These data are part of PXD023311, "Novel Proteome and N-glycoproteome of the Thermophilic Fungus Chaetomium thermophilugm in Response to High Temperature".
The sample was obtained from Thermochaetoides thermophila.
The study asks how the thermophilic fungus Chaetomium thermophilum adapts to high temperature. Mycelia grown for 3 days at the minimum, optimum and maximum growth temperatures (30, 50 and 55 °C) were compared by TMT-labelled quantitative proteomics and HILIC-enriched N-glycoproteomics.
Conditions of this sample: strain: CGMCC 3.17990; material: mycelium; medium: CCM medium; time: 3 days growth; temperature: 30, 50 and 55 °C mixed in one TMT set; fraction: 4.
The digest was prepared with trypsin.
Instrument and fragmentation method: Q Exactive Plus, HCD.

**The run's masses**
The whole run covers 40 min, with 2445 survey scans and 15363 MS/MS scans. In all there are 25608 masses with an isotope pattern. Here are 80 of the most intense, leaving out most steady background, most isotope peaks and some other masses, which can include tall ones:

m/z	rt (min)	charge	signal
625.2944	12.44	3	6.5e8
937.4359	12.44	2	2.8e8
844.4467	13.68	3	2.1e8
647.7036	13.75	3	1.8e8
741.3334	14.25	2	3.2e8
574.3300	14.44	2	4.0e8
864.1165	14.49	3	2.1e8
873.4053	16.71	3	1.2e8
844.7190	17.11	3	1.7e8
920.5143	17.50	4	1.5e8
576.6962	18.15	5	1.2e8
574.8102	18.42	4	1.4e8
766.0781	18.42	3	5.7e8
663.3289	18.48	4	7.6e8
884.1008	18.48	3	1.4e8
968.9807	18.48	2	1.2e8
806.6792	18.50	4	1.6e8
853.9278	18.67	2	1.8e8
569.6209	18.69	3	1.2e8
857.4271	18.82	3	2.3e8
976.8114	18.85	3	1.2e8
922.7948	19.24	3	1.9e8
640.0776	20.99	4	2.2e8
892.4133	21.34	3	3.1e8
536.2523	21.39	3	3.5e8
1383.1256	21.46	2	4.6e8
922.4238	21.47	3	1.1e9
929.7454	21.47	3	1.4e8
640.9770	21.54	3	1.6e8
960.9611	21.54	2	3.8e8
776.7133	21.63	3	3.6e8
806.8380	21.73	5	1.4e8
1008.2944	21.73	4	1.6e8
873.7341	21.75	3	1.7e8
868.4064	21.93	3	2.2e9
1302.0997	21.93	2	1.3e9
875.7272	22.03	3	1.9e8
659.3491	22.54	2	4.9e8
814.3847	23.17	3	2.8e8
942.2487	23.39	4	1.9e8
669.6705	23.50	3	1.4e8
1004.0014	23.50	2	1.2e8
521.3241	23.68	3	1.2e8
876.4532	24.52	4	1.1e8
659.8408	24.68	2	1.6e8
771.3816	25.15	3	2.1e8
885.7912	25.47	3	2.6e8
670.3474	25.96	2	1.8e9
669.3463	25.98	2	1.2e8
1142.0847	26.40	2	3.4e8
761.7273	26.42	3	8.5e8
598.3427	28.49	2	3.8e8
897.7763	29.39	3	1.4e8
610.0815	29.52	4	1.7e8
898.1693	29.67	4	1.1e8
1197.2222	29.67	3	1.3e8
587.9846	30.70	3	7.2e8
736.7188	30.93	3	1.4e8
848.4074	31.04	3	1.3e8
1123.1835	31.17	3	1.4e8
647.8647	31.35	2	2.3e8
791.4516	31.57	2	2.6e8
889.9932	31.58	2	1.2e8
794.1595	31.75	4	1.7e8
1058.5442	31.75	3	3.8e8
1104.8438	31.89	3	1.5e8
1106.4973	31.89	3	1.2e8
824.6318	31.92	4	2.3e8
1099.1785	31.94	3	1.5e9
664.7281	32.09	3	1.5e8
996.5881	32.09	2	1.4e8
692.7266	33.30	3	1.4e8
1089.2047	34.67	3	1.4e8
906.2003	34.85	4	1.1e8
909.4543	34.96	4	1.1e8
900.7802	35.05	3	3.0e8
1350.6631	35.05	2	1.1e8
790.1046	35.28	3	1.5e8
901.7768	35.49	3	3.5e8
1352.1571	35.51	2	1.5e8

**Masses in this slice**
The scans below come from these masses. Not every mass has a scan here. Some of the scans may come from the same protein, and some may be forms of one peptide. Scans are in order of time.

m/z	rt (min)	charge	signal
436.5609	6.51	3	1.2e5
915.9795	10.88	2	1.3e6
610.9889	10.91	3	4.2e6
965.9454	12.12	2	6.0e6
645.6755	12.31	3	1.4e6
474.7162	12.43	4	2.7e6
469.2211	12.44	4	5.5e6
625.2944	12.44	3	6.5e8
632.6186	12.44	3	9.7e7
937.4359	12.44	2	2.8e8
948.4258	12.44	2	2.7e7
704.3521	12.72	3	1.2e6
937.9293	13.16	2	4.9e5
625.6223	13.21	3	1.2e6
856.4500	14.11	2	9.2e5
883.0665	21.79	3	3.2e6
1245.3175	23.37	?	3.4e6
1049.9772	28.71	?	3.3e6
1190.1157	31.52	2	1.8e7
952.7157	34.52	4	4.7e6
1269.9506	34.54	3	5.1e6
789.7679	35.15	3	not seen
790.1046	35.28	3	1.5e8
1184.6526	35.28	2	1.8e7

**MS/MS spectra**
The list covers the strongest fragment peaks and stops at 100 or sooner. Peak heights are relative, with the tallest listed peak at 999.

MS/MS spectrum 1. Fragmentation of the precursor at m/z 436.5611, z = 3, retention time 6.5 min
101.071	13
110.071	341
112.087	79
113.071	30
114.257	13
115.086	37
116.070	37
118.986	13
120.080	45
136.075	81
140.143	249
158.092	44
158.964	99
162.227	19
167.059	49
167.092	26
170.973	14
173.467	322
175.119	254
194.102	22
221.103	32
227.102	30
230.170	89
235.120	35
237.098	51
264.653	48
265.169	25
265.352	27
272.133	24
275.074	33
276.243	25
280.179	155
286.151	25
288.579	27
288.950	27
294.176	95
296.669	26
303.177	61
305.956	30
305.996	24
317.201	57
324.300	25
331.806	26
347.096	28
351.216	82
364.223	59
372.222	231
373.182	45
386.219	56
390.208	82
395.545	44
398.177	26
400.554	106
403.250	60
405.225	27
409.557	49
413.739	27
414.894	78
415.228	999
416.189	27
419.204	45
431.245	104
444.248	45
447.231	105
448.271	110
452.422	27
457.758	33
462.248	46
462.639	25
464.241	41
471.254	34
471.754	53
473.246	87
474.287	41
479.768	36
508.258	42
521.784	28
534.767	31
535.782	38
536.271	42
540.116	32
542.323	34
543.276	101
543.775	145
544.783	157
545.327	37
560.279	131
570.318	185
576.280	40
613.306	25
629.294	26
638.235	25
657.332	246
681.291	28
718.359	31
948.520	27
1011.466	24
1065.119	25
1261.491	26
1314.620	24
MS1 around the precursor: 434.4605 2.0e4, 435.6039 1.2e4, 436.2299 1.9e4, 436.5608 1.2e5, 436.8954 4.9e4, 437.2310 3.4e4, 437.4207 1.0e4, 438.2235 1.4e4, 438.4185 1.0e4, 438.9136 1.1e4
Suggested sequence: (tmt)-SNRPSM(ox)SQR
Probability correct: 90%
Ions assigned:
- imm Q, 101.071
- imm R-NH3, 112.087
- y1-NH3, 158.092
- y1, 175.119
- tag ion, 230.170
- y2-NH3, 286.151
- b3 2+, 294.176
- y2, 303.177
- b1, 317.201
- y3-NH3, 373.182
- b5 2+, 386.219
- y3, 390.208
- a2, 403.250
- precursor-CH4SO 3+, 415.228
- b2, 431.245
- y4-CH4SO, 473.246
- y5-CH4SO, 560.279
- b3-NH3, 570.318
- y6-CH4SO, 657.332

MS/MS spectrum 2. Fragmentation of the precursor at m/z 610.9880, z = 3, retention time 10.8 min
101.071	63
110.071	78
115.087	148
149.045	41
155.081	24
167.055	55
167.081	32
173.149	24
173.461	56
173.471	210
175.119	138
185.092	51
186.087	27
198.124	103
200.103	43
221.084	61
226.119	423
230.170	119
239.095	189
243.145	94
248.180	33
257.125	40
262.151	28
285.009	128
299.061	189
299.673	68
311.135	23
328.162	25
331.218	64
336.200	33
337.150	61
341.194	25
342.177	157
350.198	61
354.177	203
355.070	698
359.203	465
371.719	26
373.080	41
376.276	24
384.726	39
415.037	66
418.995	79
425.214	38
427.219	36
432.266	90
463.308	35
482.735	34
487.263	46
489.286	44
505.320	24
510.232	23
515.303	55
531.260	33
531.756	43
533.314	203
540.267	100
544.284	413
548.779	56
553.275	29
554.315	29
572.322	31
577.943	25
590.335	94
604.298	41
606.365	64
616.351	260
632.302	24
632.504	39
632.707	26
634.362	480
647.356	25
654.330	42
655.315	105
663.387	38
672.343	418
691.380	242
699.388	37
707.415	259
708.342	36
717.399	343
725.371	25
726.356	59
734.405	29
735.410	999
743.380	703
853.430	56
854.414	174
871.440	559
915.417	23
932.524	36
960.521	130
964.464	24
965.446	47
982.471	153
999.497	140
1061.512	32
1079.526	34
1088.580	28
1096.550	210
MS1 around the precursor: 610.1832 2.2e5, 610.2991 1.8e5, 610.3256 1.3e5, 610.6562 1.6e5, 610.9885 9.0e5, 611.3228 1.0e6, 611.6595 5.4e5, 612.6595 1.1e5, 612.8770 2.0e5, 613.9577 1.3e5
Suggested sequence: (tmt)-TTTTTPQQAQGQPSR
Probability correct: 99%
Ions assigned:
- imm Q, 101.071
- internal-PS-H2O, 167.081
- y1, 175.119
- internal-PS, 185.092
- internal-QG, 186.087
- internal-PQ-CO, 198.124
- internal-QA, 200.103
- internal-PQ, 226.119
- tag ion, 230.170
- internal-QQ, 257.125
- y2, 262.151
- y6-NH3 2+, 328.162
- b1, 331.218
- y3-H2O, 341.194
- y3-NH3, 342.177
- internal-PQQ, 354.177
- y3, 359.203
- internal-PQQA, 425.214
- y8-H2O 2+, 427.219
- b2, 432.266
- y4, 487.263
- a3, 505.320
- b3-H2O, 515.303
- b3, 533.314
- y10-NH3 2+, 540.267
- y5, 544.284
- y10 2+, 548.779
- internal-PQQAQ, 553.275
- a4, 606.365
- b4-H2O, 616.351
- b4, 634.362
- y6-H2O, 654.330
- y6-NH3, 655.315
- y6, 672.343
- a5, 707.415
- b5-H2O, 717.399
- y7-H2O, 725.371
- y7-NH3, 726.356
- b5, 735.410
- y7, 743.380
- y8-H2O, 853.430
- y8-NH3, 854.414
- y8, 871.440
- a7, 932.524
- b7, 960.521
- y9-NH3, 982.471
- y9, 999.497
- y10-NH3, 1079.526
- b8, 1088.580
- y10, 1096.550

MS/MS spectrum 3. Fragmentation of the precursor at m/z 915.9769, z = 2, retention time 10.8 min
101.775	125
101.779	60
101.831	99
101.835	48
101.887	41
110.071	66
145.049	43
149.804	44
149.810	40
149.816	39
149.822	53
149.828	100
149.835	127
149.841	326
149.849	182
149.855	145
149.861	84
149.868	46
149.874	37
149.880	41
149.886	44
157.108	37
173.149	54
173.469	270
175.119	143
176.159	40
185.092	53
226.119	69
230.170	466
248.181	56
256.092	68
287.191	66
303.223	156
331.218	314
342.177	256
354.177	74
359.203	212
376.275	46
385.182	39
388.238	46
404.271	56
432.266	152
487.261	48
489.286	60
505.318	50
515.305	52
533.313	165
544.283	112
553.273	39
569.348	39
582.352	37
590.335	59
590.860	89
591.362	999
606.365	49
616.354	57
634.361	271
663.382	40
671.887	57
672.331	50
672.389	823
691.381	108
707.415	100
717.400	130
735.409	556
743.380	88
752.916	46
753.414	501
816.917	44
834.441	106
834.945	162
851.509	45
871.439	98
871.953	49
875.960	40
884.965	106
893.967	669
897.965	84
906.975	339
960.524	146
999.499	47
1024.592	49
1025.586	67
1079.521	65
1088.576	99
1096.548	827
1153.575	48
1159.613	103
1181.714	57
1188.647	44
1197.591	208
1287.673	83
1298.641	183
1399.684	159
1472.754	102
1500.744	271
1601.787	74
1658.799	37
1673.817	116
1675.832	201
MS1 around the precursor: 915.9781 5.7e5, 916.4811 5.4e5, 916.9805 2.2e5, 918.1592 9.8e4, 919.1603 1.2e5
Same neutral mass as scan 2, in a different charge state and at about the same time. The peaks in common include scan 2's y1, y3, y4, y5, y7, y8, y9 and y10.
Suggested sequence: (tmt)-TTTTTPQQAQGQPSR
Probability correct: 99%
Ions assigned:
- y1-H2O, 157.108
- y1, 175.119
- internal-PS, 185.092
- internal-PQ, 226.119
- tag ion, 230.170
- a1, 303.223
- b1, 331.218
- y3-NH3, 342.177
- internal-PQQ, 354.177
- y3, 359.203
- internal-QAQG, 385.182
- a2, 404.271
- b2, 432.266
- y4, 487.261
- a3, 505.318
- b3-H2O, 515.305
- b3, 533.313
- y5, 544.283
- internal-PQQAQ, 553.273
- a4, 606.365
- b4-H2O, 616.354
- b4, 634.361
- a5, 707.415
- b5-H2O, 717.400
- b5, 735.409
- y7, 743.380
- y8, 871.439
- precursor-H2O 2+, 906.975
- b7, 960.524
- y9, 999.499
- y10-NH3, 1079.521
- b8, 1088.576
- y10, 1096.548
- b9, 1159.613
- y11, 1197.591
- b10, 1287.673
- y12, 1298.641
- y13, 1399.684
- b12, 1472.754
- y14, 1500.744

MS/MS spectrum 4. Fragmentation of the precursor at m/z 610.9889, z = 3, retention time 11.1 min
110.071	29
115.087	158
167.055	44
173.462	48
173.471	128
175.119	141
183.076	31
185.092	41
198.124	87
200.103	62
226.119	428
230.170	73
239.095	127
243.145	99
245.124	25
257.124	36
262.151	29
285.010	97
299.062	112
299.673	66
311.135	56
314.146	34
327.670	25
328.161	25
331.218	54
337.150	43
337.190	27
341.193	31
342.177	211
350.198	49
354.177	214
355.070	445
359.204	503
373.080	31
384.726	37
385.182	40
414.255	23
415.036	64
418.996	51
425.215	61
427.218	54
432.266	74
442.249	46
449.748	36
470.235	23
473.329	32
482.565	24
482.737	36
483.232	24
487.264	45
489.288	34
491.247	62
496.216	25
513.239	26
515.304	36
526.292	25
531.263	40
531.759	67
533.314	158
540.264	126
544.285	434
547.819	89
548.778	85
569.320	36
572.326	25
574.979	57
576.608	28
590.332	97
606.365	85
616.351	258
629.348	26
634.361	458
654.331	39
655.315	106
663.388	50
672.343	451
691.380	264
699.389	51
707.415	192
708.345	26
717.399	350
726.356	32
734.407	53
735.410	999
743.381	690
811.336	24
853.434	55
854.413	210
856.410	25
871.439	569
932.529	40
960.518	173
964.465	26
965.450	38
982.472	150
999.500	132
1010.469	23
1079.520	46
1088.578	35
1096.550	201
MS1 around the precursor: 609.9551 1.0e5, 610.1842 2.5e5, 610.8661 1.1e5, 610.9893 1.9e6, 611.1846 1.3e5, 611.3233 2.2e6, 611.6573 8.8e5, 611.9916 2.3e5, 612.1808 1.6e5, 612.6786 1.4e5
The same precursor as scan 2 and at about the same time. The peaks in common include scan 2's y4, y5, y6, y7, y8, y9, y10 and y10 2+.
Suggested sequence: (tmt)-TTTTTPQQAQGQPSR
Probability correct: 99%
Ions assigned:
- y1, 175.119
- internal-PS, 185.092
- internal-PQ-CO, 198.124
- internal-QA, 200.103
- internal-PQ, 226.119
- tag ion, 230.170
- y2-NH3, 245.124
- internal-QQ, 257.124
- y2, 262.151
- internal-QGQ, 314.146
- y6-H2O 2+, 327.670
- y6-NH3 2+, 328.161
- b1, 331.218
- y3-H2O, 341.193
- y3-NH3, 342.177
- internal-PQQ, 354.177
- y3, 359.204
- internal-QAQG, 385.182
- b2-H2O, 414.255
- internal-PQQA, 425.215
- y8-H2O 2+, 427.218
- b2, 432.266
- y4-NH3, 470.235
- y4, 487.264
- y9-H2O 2+, 491.247
- b3-H2O, 515.304
- b3, 533.314
- y10-NH3 2+, 540.264
- y5, 544.285
- y10 2+, 548.778
- a4, 606.365
- b4-H2O, 616.351
- b4, 634.361
- y6-H2O, 654.331
- y6-NH3, 655.315
- y6, 672.343
- a5, 707.415
- b5-H2O, 717.399
- y7-NH3, 726.356
- b5, 735.410
- y7, 743.381
- y8-H2O, 853.434
- y8-NH3, 854.413
- y8, 871.439
- a7, 932.529
- b7, 960.518
- y9-NH3, 982.472
- y9, 999.500
- y10-NH3, 1079.520
- b8, 1088.578
- y10, 1096.550

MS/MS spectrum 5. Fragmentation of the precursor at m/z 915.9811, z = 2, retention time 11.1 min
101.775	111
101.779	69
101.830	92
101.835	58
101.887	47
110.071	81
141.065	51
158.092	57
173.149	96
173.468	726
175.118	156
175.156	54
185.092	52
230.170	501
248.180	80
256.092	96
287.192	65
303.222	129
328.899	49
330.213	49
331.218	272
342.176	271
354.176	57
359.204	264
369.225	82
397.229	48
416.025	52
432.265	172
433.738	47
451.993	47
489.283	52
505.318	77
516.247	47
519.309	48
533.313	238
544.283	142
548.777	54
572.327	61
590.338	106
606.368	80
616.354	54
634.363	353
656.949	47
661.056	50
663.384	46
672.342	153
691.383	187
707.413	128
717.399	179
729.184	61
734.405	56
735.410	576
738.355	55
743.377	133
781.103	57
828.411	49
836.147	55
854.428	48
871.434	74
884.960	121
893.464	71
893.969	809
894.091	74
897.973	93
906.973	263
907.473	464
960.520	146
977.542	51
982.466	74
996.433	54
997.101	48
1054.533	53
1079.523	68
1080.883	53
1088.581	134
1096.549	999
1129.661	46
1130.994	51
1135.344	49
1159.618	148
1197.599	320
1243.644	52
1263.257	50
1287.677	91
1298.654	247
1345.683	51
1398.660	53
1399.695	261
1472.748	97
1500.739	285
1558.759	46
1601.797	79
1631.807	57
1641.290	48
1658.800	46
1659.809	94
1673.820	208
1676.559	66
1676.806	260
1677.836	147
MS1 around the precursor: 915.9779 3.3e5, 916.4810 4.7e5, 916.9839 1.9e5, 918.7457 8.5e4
Same neutral mass as scan 4, at another charge and at about the same time. Shared peaks include scan 4's y1, y3, y5, y6, y7, y8, y10 and y10 2+.
Suggested sequence: (tmt)-TTTTTPQQAQGQPSR
Probability correct: 99%
Ions assigned:
- y1-NH3, 158.092
- y1, 175.118
- internal-PS, 185.092
- tag ion, 230.170
- a1, 303.222
- b1, 331.218
- y3-NH3, 342.176
- internal-PQQ, 354.176
- y3, 359.204
- b2, 432.265
- a3, 505.318
- b3, 533.313
- y5, 544.283
- y10 2+, 548.777
- a4, 606.368
- b4-H2O, 616.354
- b4, 634.363
- y6, 672.342
- a5, 707.413
- b5-H2O, 717.399
- b5, 735.410
- y7, 743.377
- y8, 871.434
- precursor-H2O 2+, 906.973
- precursor-NH3 2+, 907.473
- b7, 960.520
- y9-NH3, 982.466
- y10-NH3, 1079.523
- b8, 1088.581
- y10, 1096.549
- b9, 1159.618
- y11, 1197.599
- b10, 1287.677
- y12, 1298.654
- y13, 1399.695
- b12, 1472.748
- y14, 1500.739

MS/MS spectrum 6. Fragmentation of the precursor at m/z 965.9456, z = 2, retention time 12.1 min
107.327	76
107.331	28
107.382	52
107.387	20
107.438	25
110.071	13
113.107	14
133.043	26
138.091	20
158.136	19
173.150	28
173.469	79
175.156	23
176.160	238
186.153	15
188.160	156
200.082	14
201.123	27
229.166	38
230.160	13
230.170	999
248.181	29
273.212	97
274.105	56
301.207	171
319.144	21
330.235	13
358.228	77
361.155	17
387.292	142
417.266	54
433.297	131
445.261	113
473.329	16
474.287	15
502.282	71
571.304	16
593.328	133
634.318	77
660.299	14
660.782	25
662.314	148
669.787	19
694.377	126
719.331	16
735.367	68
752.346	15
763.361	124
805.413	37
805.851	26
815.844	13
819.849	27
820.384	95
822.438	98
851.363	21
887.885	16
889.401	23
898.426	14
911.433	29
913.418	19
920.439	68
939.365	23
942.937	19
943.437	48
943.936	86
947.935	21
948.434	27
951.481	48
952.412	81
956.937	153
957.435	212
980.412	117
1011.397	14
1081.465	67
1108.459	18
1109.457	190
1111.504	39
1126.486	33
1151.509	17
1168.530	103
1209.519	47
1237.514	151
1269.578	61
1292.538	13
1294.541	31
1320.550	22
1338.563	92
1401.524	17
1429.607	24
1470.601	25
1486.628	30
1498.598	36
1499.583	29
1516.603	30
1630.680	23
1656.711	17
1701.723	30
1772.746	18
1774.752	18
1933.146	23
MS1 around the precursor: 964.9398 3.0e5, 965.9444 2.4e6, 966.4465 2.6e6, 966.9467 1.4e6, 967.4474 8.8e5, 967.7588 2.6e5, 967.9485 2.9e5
Suggested sequence: none found

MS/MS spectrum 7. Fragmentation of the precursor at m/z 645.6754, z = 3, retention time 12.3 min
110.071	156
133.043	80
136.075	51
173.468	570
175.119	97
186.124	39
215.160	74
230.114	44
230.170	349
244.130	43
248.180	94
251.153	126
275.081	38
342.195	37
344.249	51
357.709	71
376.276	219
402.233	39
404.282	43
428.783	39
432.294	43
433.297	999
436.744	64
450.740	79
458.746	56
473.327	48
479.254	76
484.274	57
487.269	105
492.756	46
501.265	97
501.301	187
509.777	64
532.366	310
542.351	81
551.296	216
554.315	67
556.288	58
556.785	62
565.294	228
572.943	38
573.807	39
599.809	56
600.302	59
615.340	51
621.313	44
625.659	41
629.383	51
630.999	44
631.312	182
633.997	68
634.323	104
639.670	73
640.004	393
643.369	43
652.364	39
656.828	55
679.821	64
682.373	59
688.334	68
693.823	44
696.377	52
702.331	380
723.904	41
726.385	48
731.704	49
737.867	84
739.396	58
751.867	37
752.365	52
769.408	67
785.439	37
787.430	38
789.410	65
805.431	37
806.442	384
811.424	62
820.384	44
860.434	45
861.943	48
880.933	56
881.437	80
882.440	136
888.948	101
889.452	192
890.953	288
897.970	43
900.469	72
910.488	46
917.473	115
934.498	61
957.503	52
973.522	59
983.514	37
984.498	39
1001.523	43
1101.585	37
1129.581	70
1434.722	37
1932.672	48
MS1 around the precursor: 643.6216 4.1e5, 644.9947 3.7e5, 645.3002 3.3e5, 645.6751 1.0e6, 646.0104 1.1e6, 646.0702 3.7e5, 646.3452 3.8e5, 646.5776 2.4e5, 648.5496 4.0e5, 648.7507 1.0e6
Suggested sequence: (tmt)-RDPTSNTQC(cam)NVGK(tmt)
Probability correct: 99%
Ions assigned:
- imm C(cam), 133.043
- internal-TQ, 230.114
- tag ion, 230.170
- b2 2+, 251.153
- internal-C(cam)N, 275.081
- y1, 376.276
- y2, 433.297
- b6 2+, 450.740
- b2-NH3, 484.274
- b7-NH3 2+, 492.756
- b7 2+, 501.265
- b2, 501.301
- y3, 532.366
- b8-H2O 2+, 556.288
- b8-NH3 2+, 556.785
- b8 2+, 565.294
- y4-NH3, 629.383
- precursor-H2O 3+, 639.670
- precursor-NH3 3+, 640.004
- b4-NH3, 682.373
- b10-NH3 2+, 693.823
- b10 2+, 702.331
- b11 2+, 751.867
- b11 2+ 13C, 752.365
- b5-NH3, 769.408
- y5-NH3, 789.410
- y5, 806.442
- b6, 900.469
- y6-NH3, 917.473
- y6, 934.498
- a7, 973.522
- b7-H2O, 983.514
- b7-NH3, 984.498
- b7, 1001.523
- a8, 1101.585
- b8, 1129.581
- y11, 1434.722

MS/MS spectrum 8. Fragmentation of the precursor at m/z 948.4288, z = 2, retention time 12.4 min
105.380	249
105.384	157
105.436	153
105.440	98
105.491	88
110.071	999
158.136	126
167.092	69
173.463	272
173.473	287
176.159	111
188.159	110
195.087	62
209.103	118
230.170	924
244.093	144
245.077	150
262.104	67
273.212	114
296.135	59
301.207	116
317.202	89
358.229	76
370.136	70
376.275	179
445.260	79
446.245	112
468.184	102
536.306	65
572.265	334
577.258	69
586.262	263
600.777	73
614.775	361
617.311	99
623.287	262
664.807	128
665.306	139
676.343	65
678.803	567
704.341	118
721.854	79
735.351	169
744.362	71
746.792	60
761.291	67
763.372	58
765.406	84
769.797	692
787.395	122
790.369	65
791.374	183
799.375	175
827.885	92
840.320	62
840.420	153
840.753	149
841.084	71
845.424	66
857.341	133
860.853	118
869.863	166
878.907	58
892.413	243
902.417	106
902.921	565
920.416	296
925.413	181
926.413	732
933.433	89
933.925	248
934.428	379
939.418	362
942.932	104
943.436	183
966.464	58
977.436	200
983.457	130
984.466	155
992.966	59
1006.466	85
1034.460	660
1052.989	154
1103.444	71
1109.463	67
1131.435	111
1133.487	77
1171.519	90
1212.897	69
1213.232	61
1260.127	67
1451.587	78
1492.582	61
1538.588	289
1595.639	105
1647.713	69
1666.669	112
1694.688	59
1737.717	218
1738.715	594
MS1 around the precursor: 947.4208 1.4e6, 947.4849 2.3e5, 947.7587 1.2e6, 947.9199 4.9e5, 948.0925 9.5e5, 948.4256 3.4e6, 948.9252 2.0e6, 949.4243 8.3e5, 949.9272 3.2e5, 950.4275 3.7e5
Suggested sequence: (tmt)-AGSGC(cam)TGC(cam)EQTC(cam)K(tmt) plus a sodium ion in place of a proton (+21.982 Da), site not determined
Probability correct: 40%
Ions assigned:
- tag ion, 230.170
- a1, 273.212
- b1, 301.207
- b2, 358.229
- y1, 376.275
- b3, 445.260
- y2, 536.306
- y4, 765.406
- precursor-H2O 2+, 939.418
- a9, 1103.444
- b9, 1131.435
- y7, 1133.487
- y10, 1451.587
- y12, 1595.639

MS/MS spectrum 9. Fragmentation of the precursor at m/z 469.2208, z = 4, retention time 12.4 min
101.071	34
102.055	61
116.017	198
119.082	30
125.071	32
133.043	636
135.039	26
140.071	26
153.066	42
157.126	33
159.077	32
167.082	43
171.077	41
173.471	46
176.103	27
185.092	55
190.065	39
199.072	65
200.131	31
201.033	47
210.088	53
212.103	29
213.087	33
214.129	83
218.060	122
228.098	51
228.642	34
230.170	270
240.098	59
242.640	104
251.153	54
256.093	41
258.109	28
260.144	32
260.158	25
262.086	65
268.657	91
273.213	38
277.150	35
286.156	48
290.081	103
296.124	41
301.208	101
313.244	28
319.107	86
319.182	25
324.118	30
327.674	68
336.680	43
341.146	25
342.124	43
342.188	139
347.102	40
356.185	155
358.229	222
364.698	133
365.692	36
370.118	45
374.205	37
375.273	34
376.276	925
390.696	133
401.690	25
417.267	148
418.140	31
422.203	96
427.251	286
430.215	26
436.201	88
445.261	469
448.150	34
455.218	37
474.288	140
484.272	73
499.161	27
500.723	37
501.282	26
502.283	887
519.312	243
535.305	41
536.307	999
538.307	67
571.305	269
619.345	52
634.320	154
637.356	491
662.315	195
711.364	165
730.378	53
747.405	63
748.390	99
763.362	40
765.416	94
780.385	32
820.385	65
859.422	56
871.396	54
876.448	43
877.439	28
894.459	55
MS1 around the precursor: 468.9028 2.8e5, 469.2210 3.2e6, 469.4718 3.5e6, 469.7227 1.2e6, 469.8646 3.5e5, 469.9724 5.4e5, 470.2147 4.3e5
Suggested sequence: (tmt)-AGSGC(cam)TGC(cam)EQTC(cam)K(tmt)
Probability correct: 99%
Ions assigned:
- imm Q, 101.071
- imm E, 102.055
- imm C(cam), 133.043
- internal-TG, 159.077
- internal-GC(cam)-CO, 190.065
- internal-GC(cam), 218.060
- tag ion, 230.170
- internal-EQ-H2O, 240.098
- internal-EQ, 258.109
- y2-NH3 2+, 260.144
- internal-C(cam)T, 262.086
- y2 2+, 268.657
- a1, 273.213
- internal-C(cam)E, 290.081
- b1, 301.208
- internal-GC(cam)T, 319.107
- y3 2+, 319.182
- internal-GC(cam)E, 347.102
- b2, 358.229
- y4-H2O 2+, 374.205
- y1, 376.276
- a3, 417.267
- internal-C(cam)EQ, 418.140
- b3-H2O, 427.251
- b3, 445.261
- internal-TGC(cam)E, 448.150
- a4, 474.288
- b4-H2O, 484.272
- b4, 502.283
- y2, 536.307
- y3-H2O, 619.345
- a5, 634.320
- y3, 637.356
- b5, 662.315
- y4-H2O, 747.405
- y4-NH3, 748.390
- b6, 763.362
- y4, 765.416
- b7, 820.385
- y5-H2O, 876.448
- y5, 894.459

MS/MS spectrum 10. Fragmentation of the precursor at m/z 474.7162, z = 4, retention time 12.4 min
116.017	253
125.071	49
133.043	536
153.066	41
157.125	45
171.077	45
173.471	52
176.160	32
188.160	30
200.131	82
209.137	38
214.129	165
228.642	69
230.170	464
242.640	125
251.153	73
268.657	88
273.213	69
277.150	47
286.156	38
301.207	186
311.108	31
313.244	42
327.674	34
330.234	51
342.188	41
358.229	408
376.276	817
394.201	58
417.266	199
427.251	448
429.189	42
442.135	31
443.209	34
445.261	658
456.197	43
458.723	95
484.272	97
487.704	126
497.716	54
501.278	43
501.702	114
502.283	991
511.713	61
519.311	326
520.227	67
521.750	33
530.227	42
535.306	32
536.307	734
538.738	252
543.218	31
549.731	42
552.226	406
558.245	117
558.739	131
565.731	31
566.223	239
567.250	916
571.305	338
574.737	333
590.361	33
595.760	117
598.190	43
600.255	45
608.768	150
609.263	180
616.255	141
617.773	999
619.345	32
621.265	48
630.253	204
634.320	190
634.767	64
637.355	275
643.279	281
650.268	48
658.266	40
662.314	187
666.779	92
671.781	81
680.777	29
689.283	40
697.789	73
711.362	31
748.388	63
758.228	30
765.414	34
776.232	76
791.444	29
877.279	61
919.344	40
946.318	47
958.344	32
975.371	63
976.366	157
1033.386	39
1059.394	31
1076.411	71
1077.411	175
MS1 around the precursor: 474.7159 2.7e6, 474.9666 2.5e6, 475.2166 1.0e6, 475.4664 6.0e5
Compared with scan 9, this peptide measures about 21.98 Da heavier. Shared peaks include that scan's b3, b4, b5, y1, y2, y2 2+, y3 and y4.
Suggested sequence: (tmt)-AGSGC(cam)TGC(cam)EQTC(cam)K(tmt) plus a sodium ion in place of a proton (+21.982 Da), site not determined
Probability correct: 90%
Ions assigned:
- imm C(cam), 133.043
- tag ion, 230.170
- y2 2+, 268.657
- a1, 273.213
- b1, 301.207
- a2, 330.234
- b2, 358.229
- y1, 376.276
- a3, 417.266
- b3-H2O, 427.251
- b3, 445.261
- y5 2+, 458.723
- b4-H2O, 484.272
- b4, 502.283
- y6-NH3 2+, 530.227
- y2, 536.307
- y6 2+, 538.738
- y7-H2O 2+, 558.245
- y7-NH3 2+, 558.739
- y7 2+, 567.250
- y8-H2O 2+, 608.768
- y8-NH3 2+, 609.263
- y8 2+, 617.773
- y3-H2O, 619.345
- a5, 634.320
- y3, 637.355
- b5, 662.314
- y9 2+, 697.789
- y4-NH3, 748.388
- y4, 765.414

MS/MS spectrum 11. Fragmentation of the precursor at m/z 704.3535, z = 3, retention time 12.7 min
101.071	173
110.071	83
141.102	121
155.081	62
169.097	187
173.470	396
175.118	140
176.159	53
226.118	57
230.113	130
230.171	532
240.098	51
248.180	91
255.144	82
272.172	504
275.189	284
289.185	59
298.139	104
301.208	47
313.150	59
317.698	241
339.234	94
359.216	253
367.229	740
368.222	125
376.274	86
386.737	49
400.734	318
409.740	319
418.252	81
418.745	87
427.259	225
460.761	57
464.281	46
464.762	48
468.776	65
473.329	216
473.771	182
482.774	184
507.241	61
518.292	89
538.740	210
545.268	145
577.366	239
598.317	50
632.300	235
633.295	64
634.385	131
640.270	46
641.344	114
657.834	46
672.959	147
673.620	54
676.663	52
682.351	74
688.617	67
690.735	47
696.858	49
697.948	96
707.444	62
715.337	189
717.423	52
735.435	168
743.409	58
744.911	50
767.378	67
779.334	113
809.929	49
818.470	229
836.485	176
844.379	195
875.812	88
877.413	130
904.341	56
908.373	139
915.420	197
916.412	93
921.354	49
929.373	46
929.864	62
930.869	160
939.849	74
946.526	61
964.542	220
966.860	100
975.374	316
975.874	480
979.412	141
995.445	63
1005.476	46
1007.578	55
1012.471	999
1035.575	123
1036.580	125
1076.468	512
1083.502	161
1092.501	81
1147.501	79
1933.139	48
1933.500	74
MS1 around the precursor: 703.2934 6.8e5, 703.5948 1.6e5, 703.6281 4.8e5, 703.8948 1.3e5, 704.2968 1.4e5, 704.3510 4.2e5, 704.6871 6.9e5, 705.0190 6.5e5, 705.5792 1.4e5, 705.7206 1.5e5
Suggested sequence: (tmt)-HPLGTTQAPAEM(ox)SGSEPR
Probability correct: 99%
Ions assigned:
- imm Q, 101.071
- imm H, 110.071
- internal-AP-CO, 141.102
- internal-AP, 169.097
- y1, 175.118
- internal-TQ, 230.113
- tag ion, 230.171
- y2-NH3, 255.144
- y2, 272.172
- b3 2+, 289.185
- internal-PAE, 298.139
- b4 2+, 317.698
- a1, 339.234
- b5-H2O 2+, 359.216
- b1, 367.229
- b5 2+, 368.222
- b6-H2O 2+, 409.740
- b6 2+, 418.745
- b2, 464.281
- b7-H2O 2+, 473.771
- b7 2+, 482.774
- b8 2+, 518.292
- y10 2+, 538.740
- y5, 545.268
- b3, 577.366
- internal-PLGTTQ, 598.317
- y6, 632.300
- b4, 634.385
- a5, 707.444
- y7-CH4SO, 715.337
- b5-H2O, 717.423
- b5, 735.435
- y7, 779.334
- b6-H2O, 818.470
- b6, 836.485
- y8-CH4SO, 844.379
- y8, 908.373
- y9-CH4SO, 915.420
- b7-H2O, 946.526
- b7, 964.542
- y9, 979.412
- a8, 1007.578
- y10-CH4SO, 1012.471
- b8, 1035.575
- b8 13C, 1036.580
- y10, 1076.468
- y11-CH4SO, 1083.502
- y11, 1147.501

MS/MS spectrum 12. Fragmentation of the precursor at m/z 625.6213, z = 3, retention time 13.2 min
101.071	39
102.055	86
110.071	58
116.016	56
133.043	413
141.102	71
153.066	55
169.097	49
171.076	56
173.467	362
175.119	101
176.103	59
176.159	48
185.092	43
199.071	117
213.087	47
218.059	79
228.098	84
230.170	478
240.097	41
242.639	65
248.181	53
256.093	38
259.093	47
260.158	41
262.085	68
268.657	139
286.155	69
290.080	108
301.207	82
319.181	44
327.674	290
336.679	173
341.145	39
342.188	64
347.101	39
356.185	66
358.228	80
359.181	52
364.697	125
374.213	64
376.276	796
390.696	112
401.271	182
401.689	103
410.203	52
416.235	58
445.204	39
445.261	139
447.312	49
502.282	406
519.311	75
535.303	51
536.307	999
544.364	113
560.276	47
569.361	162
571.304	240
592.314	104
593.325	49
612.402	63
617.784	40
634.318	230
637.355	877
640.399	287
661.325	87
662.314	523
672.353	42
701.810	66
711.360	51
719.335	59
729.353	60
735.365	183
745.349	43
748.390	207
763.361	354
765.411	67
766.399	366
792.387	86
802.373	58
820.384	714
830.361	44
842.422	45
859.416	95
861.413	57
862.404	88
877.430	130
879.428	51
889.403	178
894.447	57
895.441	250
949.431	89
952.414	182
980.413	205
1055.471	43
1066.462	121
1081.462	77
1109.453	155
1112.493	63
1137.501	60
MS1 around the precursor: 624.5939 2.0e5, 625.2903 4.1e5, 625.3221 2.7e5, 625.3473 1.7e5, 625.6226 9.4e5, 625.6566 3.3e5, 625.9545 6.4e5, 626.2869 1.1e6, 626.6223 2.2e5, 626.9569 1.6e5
Against scan 9, this peptide measures about 0.99 Da heavier. Shared peaks include that scan's b5, b6, b7, y1, y2, y2 2+, y3 and y3 2+. Shifted by that mass: that scan's y4 to 766.399, y5 to 895.441.
Suggested sequence: (tmt)-AGSGC(cam)TGC(cam)EQ(deam)TC(cam)K(tmt)
Probability correct: 99%
Ions assigned:
- imm E, 102.055
- imm C(cam), 133.043
- internal-GC(cam), 218.059
- tag ion, 230.170
- internal-EQ(deam), 259.093
- internal-C(cam)T, 262.085
- y2 2+, 268.657
- internal-C(cam)E, 290.080
- b1, 301.207
- y3 2+, 319.181
- internal-GC(cam)E, 347.101
- b2, 358.228
- y1, 376.276
- b3, 445.261
- b4, 502.282
- y2, 536.307
- a5, 634.318
- y3, 637.355
- b5, 662.314
- a6, 735.365
- b6-H2O, 745.349
- y4-H2O, 748.390
- b6, 763.361
- y4, 766.399
- a7, 792.387
- b7-H2O, 802.373
- b7, 820.384
- y5-H2O, 877.430
- y5, 895.441
- a8, 952.414
- b8, 980.413
- y6, 1055.471
- a9, 1081.462
- b9, 1109.453
- y7, 1112.493

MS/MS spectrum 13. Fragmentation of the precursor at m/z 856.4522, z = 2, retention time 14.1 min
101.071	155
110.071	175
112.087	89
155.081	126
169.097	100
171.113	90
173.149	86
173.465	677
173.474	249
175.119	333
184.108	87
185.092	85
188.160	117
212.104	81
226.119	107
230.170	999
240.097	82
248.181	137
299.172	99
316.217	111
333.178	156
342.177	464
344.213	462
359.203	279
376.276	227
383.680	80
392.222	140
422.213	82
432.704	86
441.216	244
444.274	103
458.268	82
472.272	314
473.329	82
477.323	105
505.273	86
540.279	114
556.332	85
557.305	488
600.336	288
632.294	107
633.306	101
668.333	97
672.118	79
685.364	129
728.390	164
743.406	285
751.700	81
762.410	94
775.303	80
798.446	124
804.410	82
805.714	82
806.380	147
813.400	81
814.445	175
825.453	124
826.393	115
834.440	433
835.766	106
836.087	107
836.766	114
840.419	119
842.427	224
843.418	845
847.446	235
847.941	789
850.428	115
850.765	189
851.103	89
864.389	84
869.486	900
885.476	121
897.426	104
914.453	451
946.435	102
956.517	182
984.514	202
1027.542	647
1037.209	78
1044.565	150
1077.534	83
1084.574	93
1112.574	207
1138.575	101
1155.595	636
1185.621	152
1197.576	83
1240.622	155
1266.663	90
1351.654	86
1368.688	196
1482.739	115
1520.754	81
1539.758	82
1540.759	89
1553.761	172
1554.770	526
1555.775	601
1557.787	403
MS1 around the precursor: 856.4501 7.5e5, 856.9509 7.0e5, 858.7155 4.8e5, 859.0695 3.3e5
Suggested sequence: (tmt)-NQQQDALQPTPSR
Probability correct: 99%
Ions assigned:
- imm Q, 101.071
- imm R-NH3, 112.087
- y1, 175.119
- internal-PS, 185.092
- internal-QP, 226.119
- tag ion, 230.170
- a1, 316.217
- y3-NH3, 342.177
- b1, 344.213
- y3, 359.203
- a2, 444.274
- b2, 472.272
- y5-NH3, 540.279
- y5, 557.305
- b3, 600.336
- y6-NH3, 668.333
- y6, 685.364
- b4, 728.390
- y7, 798.446
- b5-NH3, 826.393
- b5, 843.418
- precursor-H2O 2+, 847.446
- precursor-NH3 2+, 847.941
- y8, 869.486
- b6-NH3, 897.426
- b6, 914.453
- y9, 984.514
- b7, 1027.542
- y10, 1112.574
- b8-NH3, 1138.575
- b8, 1155.595
- y11, 1240.622
- y12-NH3, 1351.654
- y12, 1368.688
- b12-NH3, 1520.754

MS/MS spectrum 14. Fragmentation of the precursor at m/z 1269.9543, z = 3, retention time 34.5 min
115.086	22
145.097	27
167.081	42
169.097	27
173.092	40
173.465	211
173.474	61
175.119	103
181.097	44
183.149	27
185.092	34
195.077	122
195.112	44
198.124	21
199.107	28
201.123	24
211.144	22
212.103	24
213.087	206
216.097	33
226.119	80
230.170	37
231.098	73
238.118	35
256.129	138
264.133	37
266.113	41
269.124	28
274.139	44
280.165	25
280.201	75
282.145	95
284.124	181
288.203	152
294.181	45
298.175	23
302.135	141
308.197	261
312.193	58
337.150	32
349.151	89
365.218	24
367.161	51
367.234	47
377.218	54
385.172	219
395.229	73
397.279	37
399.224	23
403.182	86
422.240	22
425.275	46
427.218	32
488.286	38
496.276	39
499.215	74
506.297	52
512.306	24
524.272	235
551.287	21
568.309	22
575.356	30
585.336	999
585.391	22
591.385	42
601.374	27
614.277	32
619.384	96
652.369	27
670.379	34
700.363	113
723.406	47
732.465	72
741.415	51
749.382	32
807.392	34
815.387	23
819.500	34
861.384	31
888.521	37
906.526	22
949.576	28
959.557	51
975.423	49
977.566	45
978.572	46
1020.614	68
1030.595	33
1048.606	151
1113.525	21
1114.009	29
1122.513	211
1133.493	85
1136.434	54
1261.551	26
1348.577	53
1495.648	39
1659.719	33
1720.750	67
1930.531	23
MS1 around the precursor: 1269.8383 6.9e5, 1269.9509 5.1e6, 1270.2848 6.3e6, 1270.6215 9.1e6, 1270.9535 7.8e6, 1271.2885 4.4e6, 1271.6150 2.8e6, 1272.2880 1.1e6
Suggested sequence: (ac)-STATNPPIPTILSSAAPPSIEPQFSQGTC(cam)DDPAELR
Probability correct: 90%
Ions assigned:
- internal-TA-CO, 145.097
- internal-PS-H2O, 167.081
- internal-AP, 169.097
- internal-TA, 173.092
- y1, 175.119
- internal-PT-H2O, 181.097
- internal-PI-CO, 183.149
- internal-PS, 185.092
- internal-PP, 195.112
- internal-PQ-CO, 198.124
- internal-PT, 199.107
- internal-LS, 201.123
- internal-PI, 211.144
- internal-NP, 212.103
- b2-H2O, 213.087
- internal-TN, 216.097
- internal-PQ, 226.119
- b2, 231.098
- internal-PPS-H2O, 264.133
- a3, 274.139
- internal-PSI-H2O, 280.165
- internal-PPS, 282.145
- b3-H2O, 284.124
- y2, 288.203
- internal-IPT-H2O, 294.181
- internal-PSI, 298.175
- b3, 302.135
- internal-PPI, 308.197
- internal-IPT, 312.193
- b4-H2O, 385.172
- internal-PPSI, 395.229
- b4, 403.182
- internal-NPPI, 422.240
- internal-IPTI, 425.275
- internal-PSIE, 427.218
- y4, 488.286
- b5-H2O, 499.215
- internal-PPIPT, 506.297
- internal-PTILS, 512.306
- internal-PPSIE, 524.272
- y5-NH3, 568.309
- y5, 585.336
- b6, 614.277
- internal-PPIPTI, 619.384
- y6, 700.363
- b8-NH3, 807.392
- y7, 815.387
- y8, 975.423
- y20-NH3 2+, 1114.009
- y20 2+, 1122.513
- y10, 1133.493
- y11, 1261.551
- y12, 1348.577
- y13, 1495.648
- y15, 1720.750

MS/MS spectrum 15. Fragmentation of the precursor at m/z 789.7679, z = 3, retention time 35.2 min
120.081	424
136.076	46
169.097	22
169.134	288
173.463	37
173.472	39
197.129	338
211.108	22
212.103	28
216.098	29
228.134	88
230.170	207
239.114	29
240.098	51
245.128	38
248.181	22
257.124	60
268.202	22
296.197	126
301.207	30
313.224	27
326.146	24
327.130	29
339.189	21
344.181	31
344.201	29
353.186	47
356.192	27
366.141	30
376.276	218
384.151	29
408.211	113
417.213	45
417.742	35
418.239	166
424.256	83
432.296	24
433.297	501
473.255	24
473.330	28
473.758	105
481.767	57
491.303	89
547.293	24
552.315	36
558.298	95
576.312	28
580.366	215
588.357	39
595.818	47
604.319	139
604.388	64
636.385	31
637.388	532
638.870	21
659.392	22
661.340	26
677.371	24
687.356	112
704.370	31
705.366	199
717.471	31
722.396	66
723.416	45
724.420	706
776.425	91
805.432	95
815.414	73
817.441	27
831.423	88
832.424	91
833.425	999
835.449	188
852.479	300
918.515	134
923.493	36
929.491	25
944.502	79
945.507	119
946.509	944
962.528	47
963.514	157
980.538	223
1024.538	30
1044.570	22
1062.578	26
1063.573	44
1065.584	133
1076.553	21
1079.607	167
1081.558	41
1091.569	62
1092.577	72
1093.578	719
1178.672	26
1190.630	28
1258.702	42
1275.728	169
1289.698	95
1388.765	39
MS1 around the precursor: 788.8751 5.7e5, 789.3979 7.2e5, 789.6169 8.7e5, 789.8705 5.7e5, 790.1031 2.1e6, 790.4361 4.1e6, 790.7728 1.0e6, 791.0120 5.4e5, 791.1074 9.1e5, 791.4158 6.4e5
Suggested sequence: (tmt)-AN(deam)WTQLFPVVQQSGFGK(tmt) isolated at M+1
Probability correct: 70%
Alternatives: (tmt)-ANWTQ(deam)LFPVVQQSGFGK(tmt) isolated at M+1 (20%)
Ions assigned (best match):
- imm F, 120.081
- tag ion, 230.170
- internal-PVV, 296.197
- b1, 301.207
- internal-VQQ, 356.192
- y1, 376.276
- y6-H2O 2+, 417.742
- internal-PVVQ, 424.256
- y2, 433.297
- y7-H2O 2+, 481.767
- internal-PVVQQ, 552.315
- y3, 580.366
- y4, 637.388
- y5, 724.420
- b5, 831.423
- b5 13C, 832.424
- y6-NH3, 835.449
- y6, 852.479
- b6, 944.502
- b6 13C, 945.507
- y7-H2O, 962.528
- y7-NH3, 963.514
- y7, 980.538
- y16-H2O 2+, 1024.538
- y8-NH3, 1062.578
- a7, 1063.573
- y8, 1079.607
- b7, 1091.569
- b7 13C, 1092.577
- y9, 1178.672
- y10-NH3, 1258.702
- y10, 1275.728

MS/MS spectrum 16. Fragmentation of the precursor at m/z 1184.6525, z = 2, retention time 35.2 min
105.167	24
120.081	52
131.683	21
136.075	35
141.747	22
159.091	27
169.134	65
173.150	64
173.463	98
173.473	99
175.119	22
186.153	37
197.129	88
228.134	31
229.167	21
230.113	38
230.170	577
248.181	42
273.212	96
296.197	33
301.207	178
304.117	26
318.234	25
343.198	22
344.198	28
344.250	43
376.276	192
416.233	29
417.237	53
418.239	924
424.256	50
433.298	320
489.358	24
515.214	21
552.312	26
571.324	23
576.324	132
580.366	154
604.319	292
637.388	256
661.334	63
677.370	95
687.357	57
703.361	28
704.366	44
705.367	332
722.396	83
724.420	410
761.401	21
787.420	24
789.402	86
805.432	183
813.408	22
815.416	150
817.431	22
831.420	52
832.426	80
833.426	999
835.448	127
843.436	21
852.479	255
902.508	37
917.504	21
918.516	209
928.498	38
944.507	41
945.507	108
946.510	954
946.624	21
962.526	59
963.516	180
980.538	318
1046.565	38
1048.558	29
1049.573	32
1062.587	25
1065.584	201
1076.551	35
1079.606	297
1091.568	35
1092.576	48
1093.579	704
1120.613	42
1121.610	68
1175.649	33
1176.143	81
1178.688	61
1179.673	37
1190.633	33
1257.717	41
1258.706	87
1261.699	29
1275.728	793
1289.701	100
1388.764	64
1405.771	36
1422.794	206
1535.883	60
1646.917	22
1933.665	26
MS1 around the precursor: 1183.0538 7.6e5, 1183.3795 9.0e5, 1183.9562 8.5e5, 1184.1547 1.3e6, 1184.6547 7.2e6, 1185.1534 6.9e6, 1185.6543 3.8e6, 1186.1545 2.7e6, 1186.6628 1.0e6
Suggested sequence: (tmt)-AN(deam)WTQLFPVVQQSGFGK(tmt) isolated at M+2
Probability correct: 90%
Ions assigned:
- imm F, 120.081
- imm W, 159.091
- tag ion, 230.170
- a1, 273.212
- internal-PVV, 296.197
- b1, 301.207
- internal-TQL, 343.198
- internal-FPV, 344.198
- y1, 376.276
- b2, 416.233
- internal-PVVQ, 424.256
- y2, 433.298
- internal-PVVQQ, 552.312
- y3, 580.366
- y4, 637.388
- b4, 703.361
- b4 13C, 704.366
- b4 13C2, 705.367
- y5, 724.420
- b5-H2O, 813.408
- b5, 831.420
- b5 13C, 832.426
- b5 13C2, 833.426
- y6-NH3, 835.448
- y6, 852.479
- b6, 944.507
- b6 13C, 945.507
- b6 13C2, 946.510
- y7-H2O, 962.526
- y7-NH3, 963.516
- y7, 980.538
- y8-NH3, 1062.587
- y8, 1079.606
- b7, 1091.568
- b7 13C, 1092.576
- b7 13C2, 1093.579
- y10-H2O, 1257.717
- y10-NH3, 1258.706
- y10, 1275.728
- y11-NH3, 1405.771
- y11, 1422.794
- y12, 1535.883
- y13-NH3, 1646.917

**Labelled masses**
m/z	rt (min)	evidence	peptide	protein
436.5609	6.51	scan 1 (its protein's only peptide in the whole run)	(tmt)-SNRPSM(ox)SQR	Uncharacterized protein (G0SFF3) (rests on one peptide)
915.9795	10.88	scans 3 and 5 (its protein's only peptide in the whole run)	(tmt)-TTTTTPQQAQGQPSR	Protein farnesyltransferase subunit beta (G0SAH2) (rests on one peptide)
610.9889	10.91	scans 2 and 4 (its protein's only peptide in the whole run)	(tmt)-TTTTTPQQAQGQPSR	Protein farnesyltransferase subunit beta (G0SAH2) (rests on one peptide)
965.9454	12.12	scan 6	unassigned	-
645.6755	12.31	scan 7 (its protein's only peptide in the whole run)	(tmt)-RDPTSNTQC(cam)NVGK(tmt)	Oxidoreductase-like protein (G0SBG8) (rests on one peptide)
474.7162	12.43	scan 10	(tmt)-AGSGC(cam)TGC(cam)EQTC(cam)K(tmt) with a sodium ion in place of a proton (+21.982 Da); the site is not settled	lytic cellulose monooxygenase (C4-dehydrogenating) (G0S408)
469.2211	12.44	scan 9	(tmt)-AGSGC(cam)TGC(cam)EQTC(cam)K(tmt)	lytic cellulose monooxygenase (C4-dehydrogenating) (G0S408)
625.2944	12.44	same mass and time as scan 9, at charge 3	(tmt)-AGSGC(cam)TGC(cam)EQTC(cam)K(tmt)	lytic cellulose monooxygenase (C4-dehydrogenating) (G0S408)
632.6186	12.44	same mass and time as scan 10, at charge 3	(tmt)-AGSGC(cam)TGC(cam)EQTC(cam)K(tmt) with a sodium ion in place of a proton (+21.982 Da); the site is not settled	lytic cellulose monooxygenase (C4-dehydrogenating) (G0S408)
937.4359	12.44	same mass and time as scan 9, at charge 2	(tmt)-AGSGC(cam)TGC(cam)EQTC(cam)K(tmt)	lytic cellulose monooxygenase (C4-dehydrogenating) (G0S408)
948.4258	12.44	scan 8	(tmt)-AGSGC(cam)TGC(cam)EQTC(cam)K(tmt) + a sodium ion in place of a proton (+21.982 Da) (site open) (only a guess)	lytic cellulose monooxygenase (C4-dehydrogenating) (G0S408), if the peptide is right
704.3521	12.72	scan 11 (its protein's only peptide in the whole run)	(tmt)-HPLGTTQAPAEM(ox)SGSEPR	Extracellular membrane protein CFEM domain-containing protein (G0S6Q0) (rests on one peptide)
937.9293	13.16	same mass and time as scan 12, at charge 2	(tmt)-AGSGC(cam)TGC(cam)EQ(deam)TC(cam)K(tmt)	lytic cellulose monooxygenase (C4-dehydrogenating) (G0S408)
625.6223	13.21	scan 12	(tmt)-AGSGC(cam)TGC(cam)EQ(deam)TC(cam)K(tmt)	lytic cellulose monooxygenase (C4-dehydrogenating) (G0S408)
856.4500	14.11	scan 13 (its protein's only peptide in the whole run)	(tmt)-NQQQDALQPTPSR	Protein BTN (G0RYX5) (rests on one peptide)
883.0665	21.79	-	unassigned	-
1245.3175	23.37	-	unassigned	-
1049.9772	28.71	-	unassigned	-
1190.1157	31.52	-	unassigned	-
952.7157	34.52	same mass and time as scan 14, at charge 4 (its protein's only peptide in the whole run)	(ac)-STATNPPIPTILSSAAPPSIEPQFSQGTC(cam)DDPAELR	4a-hydroxytetrahydrobiopterin dehydratase (G0S587) (rests on one peptide)
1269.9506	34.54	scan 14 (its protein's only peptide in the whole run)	(ac)-STATNPPIPTILSSAAPPSIEPQFSQGTC(cam)DDPAELR	4a-hydroxytetrahydrobiopterin dehydratase (G0S587) (rests on one peptide)
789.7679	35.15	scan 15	(tmt)-AN(deam)WTQLFPVVQQSGFGK(tmt) isolated at M+1 (uncertain)	Copper acquisition factor BIM1-like domain-containing protein (G0S8Q3)
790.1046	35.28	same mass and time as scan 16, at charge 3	(tmt)-AN(deam)WTQLFPVVQQSGFGK(tmt) isolated at M+2	Copper acquisition factor BIM1-like domain-containing protein (G0S8Q3)
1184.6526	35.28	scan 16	(tmt)-AN(deam)WTQLFPVVQQSGFGK(tmt) isolated at M+2	Copper acquisition factor BIM1-like domain-containing protein (G0S8Q3)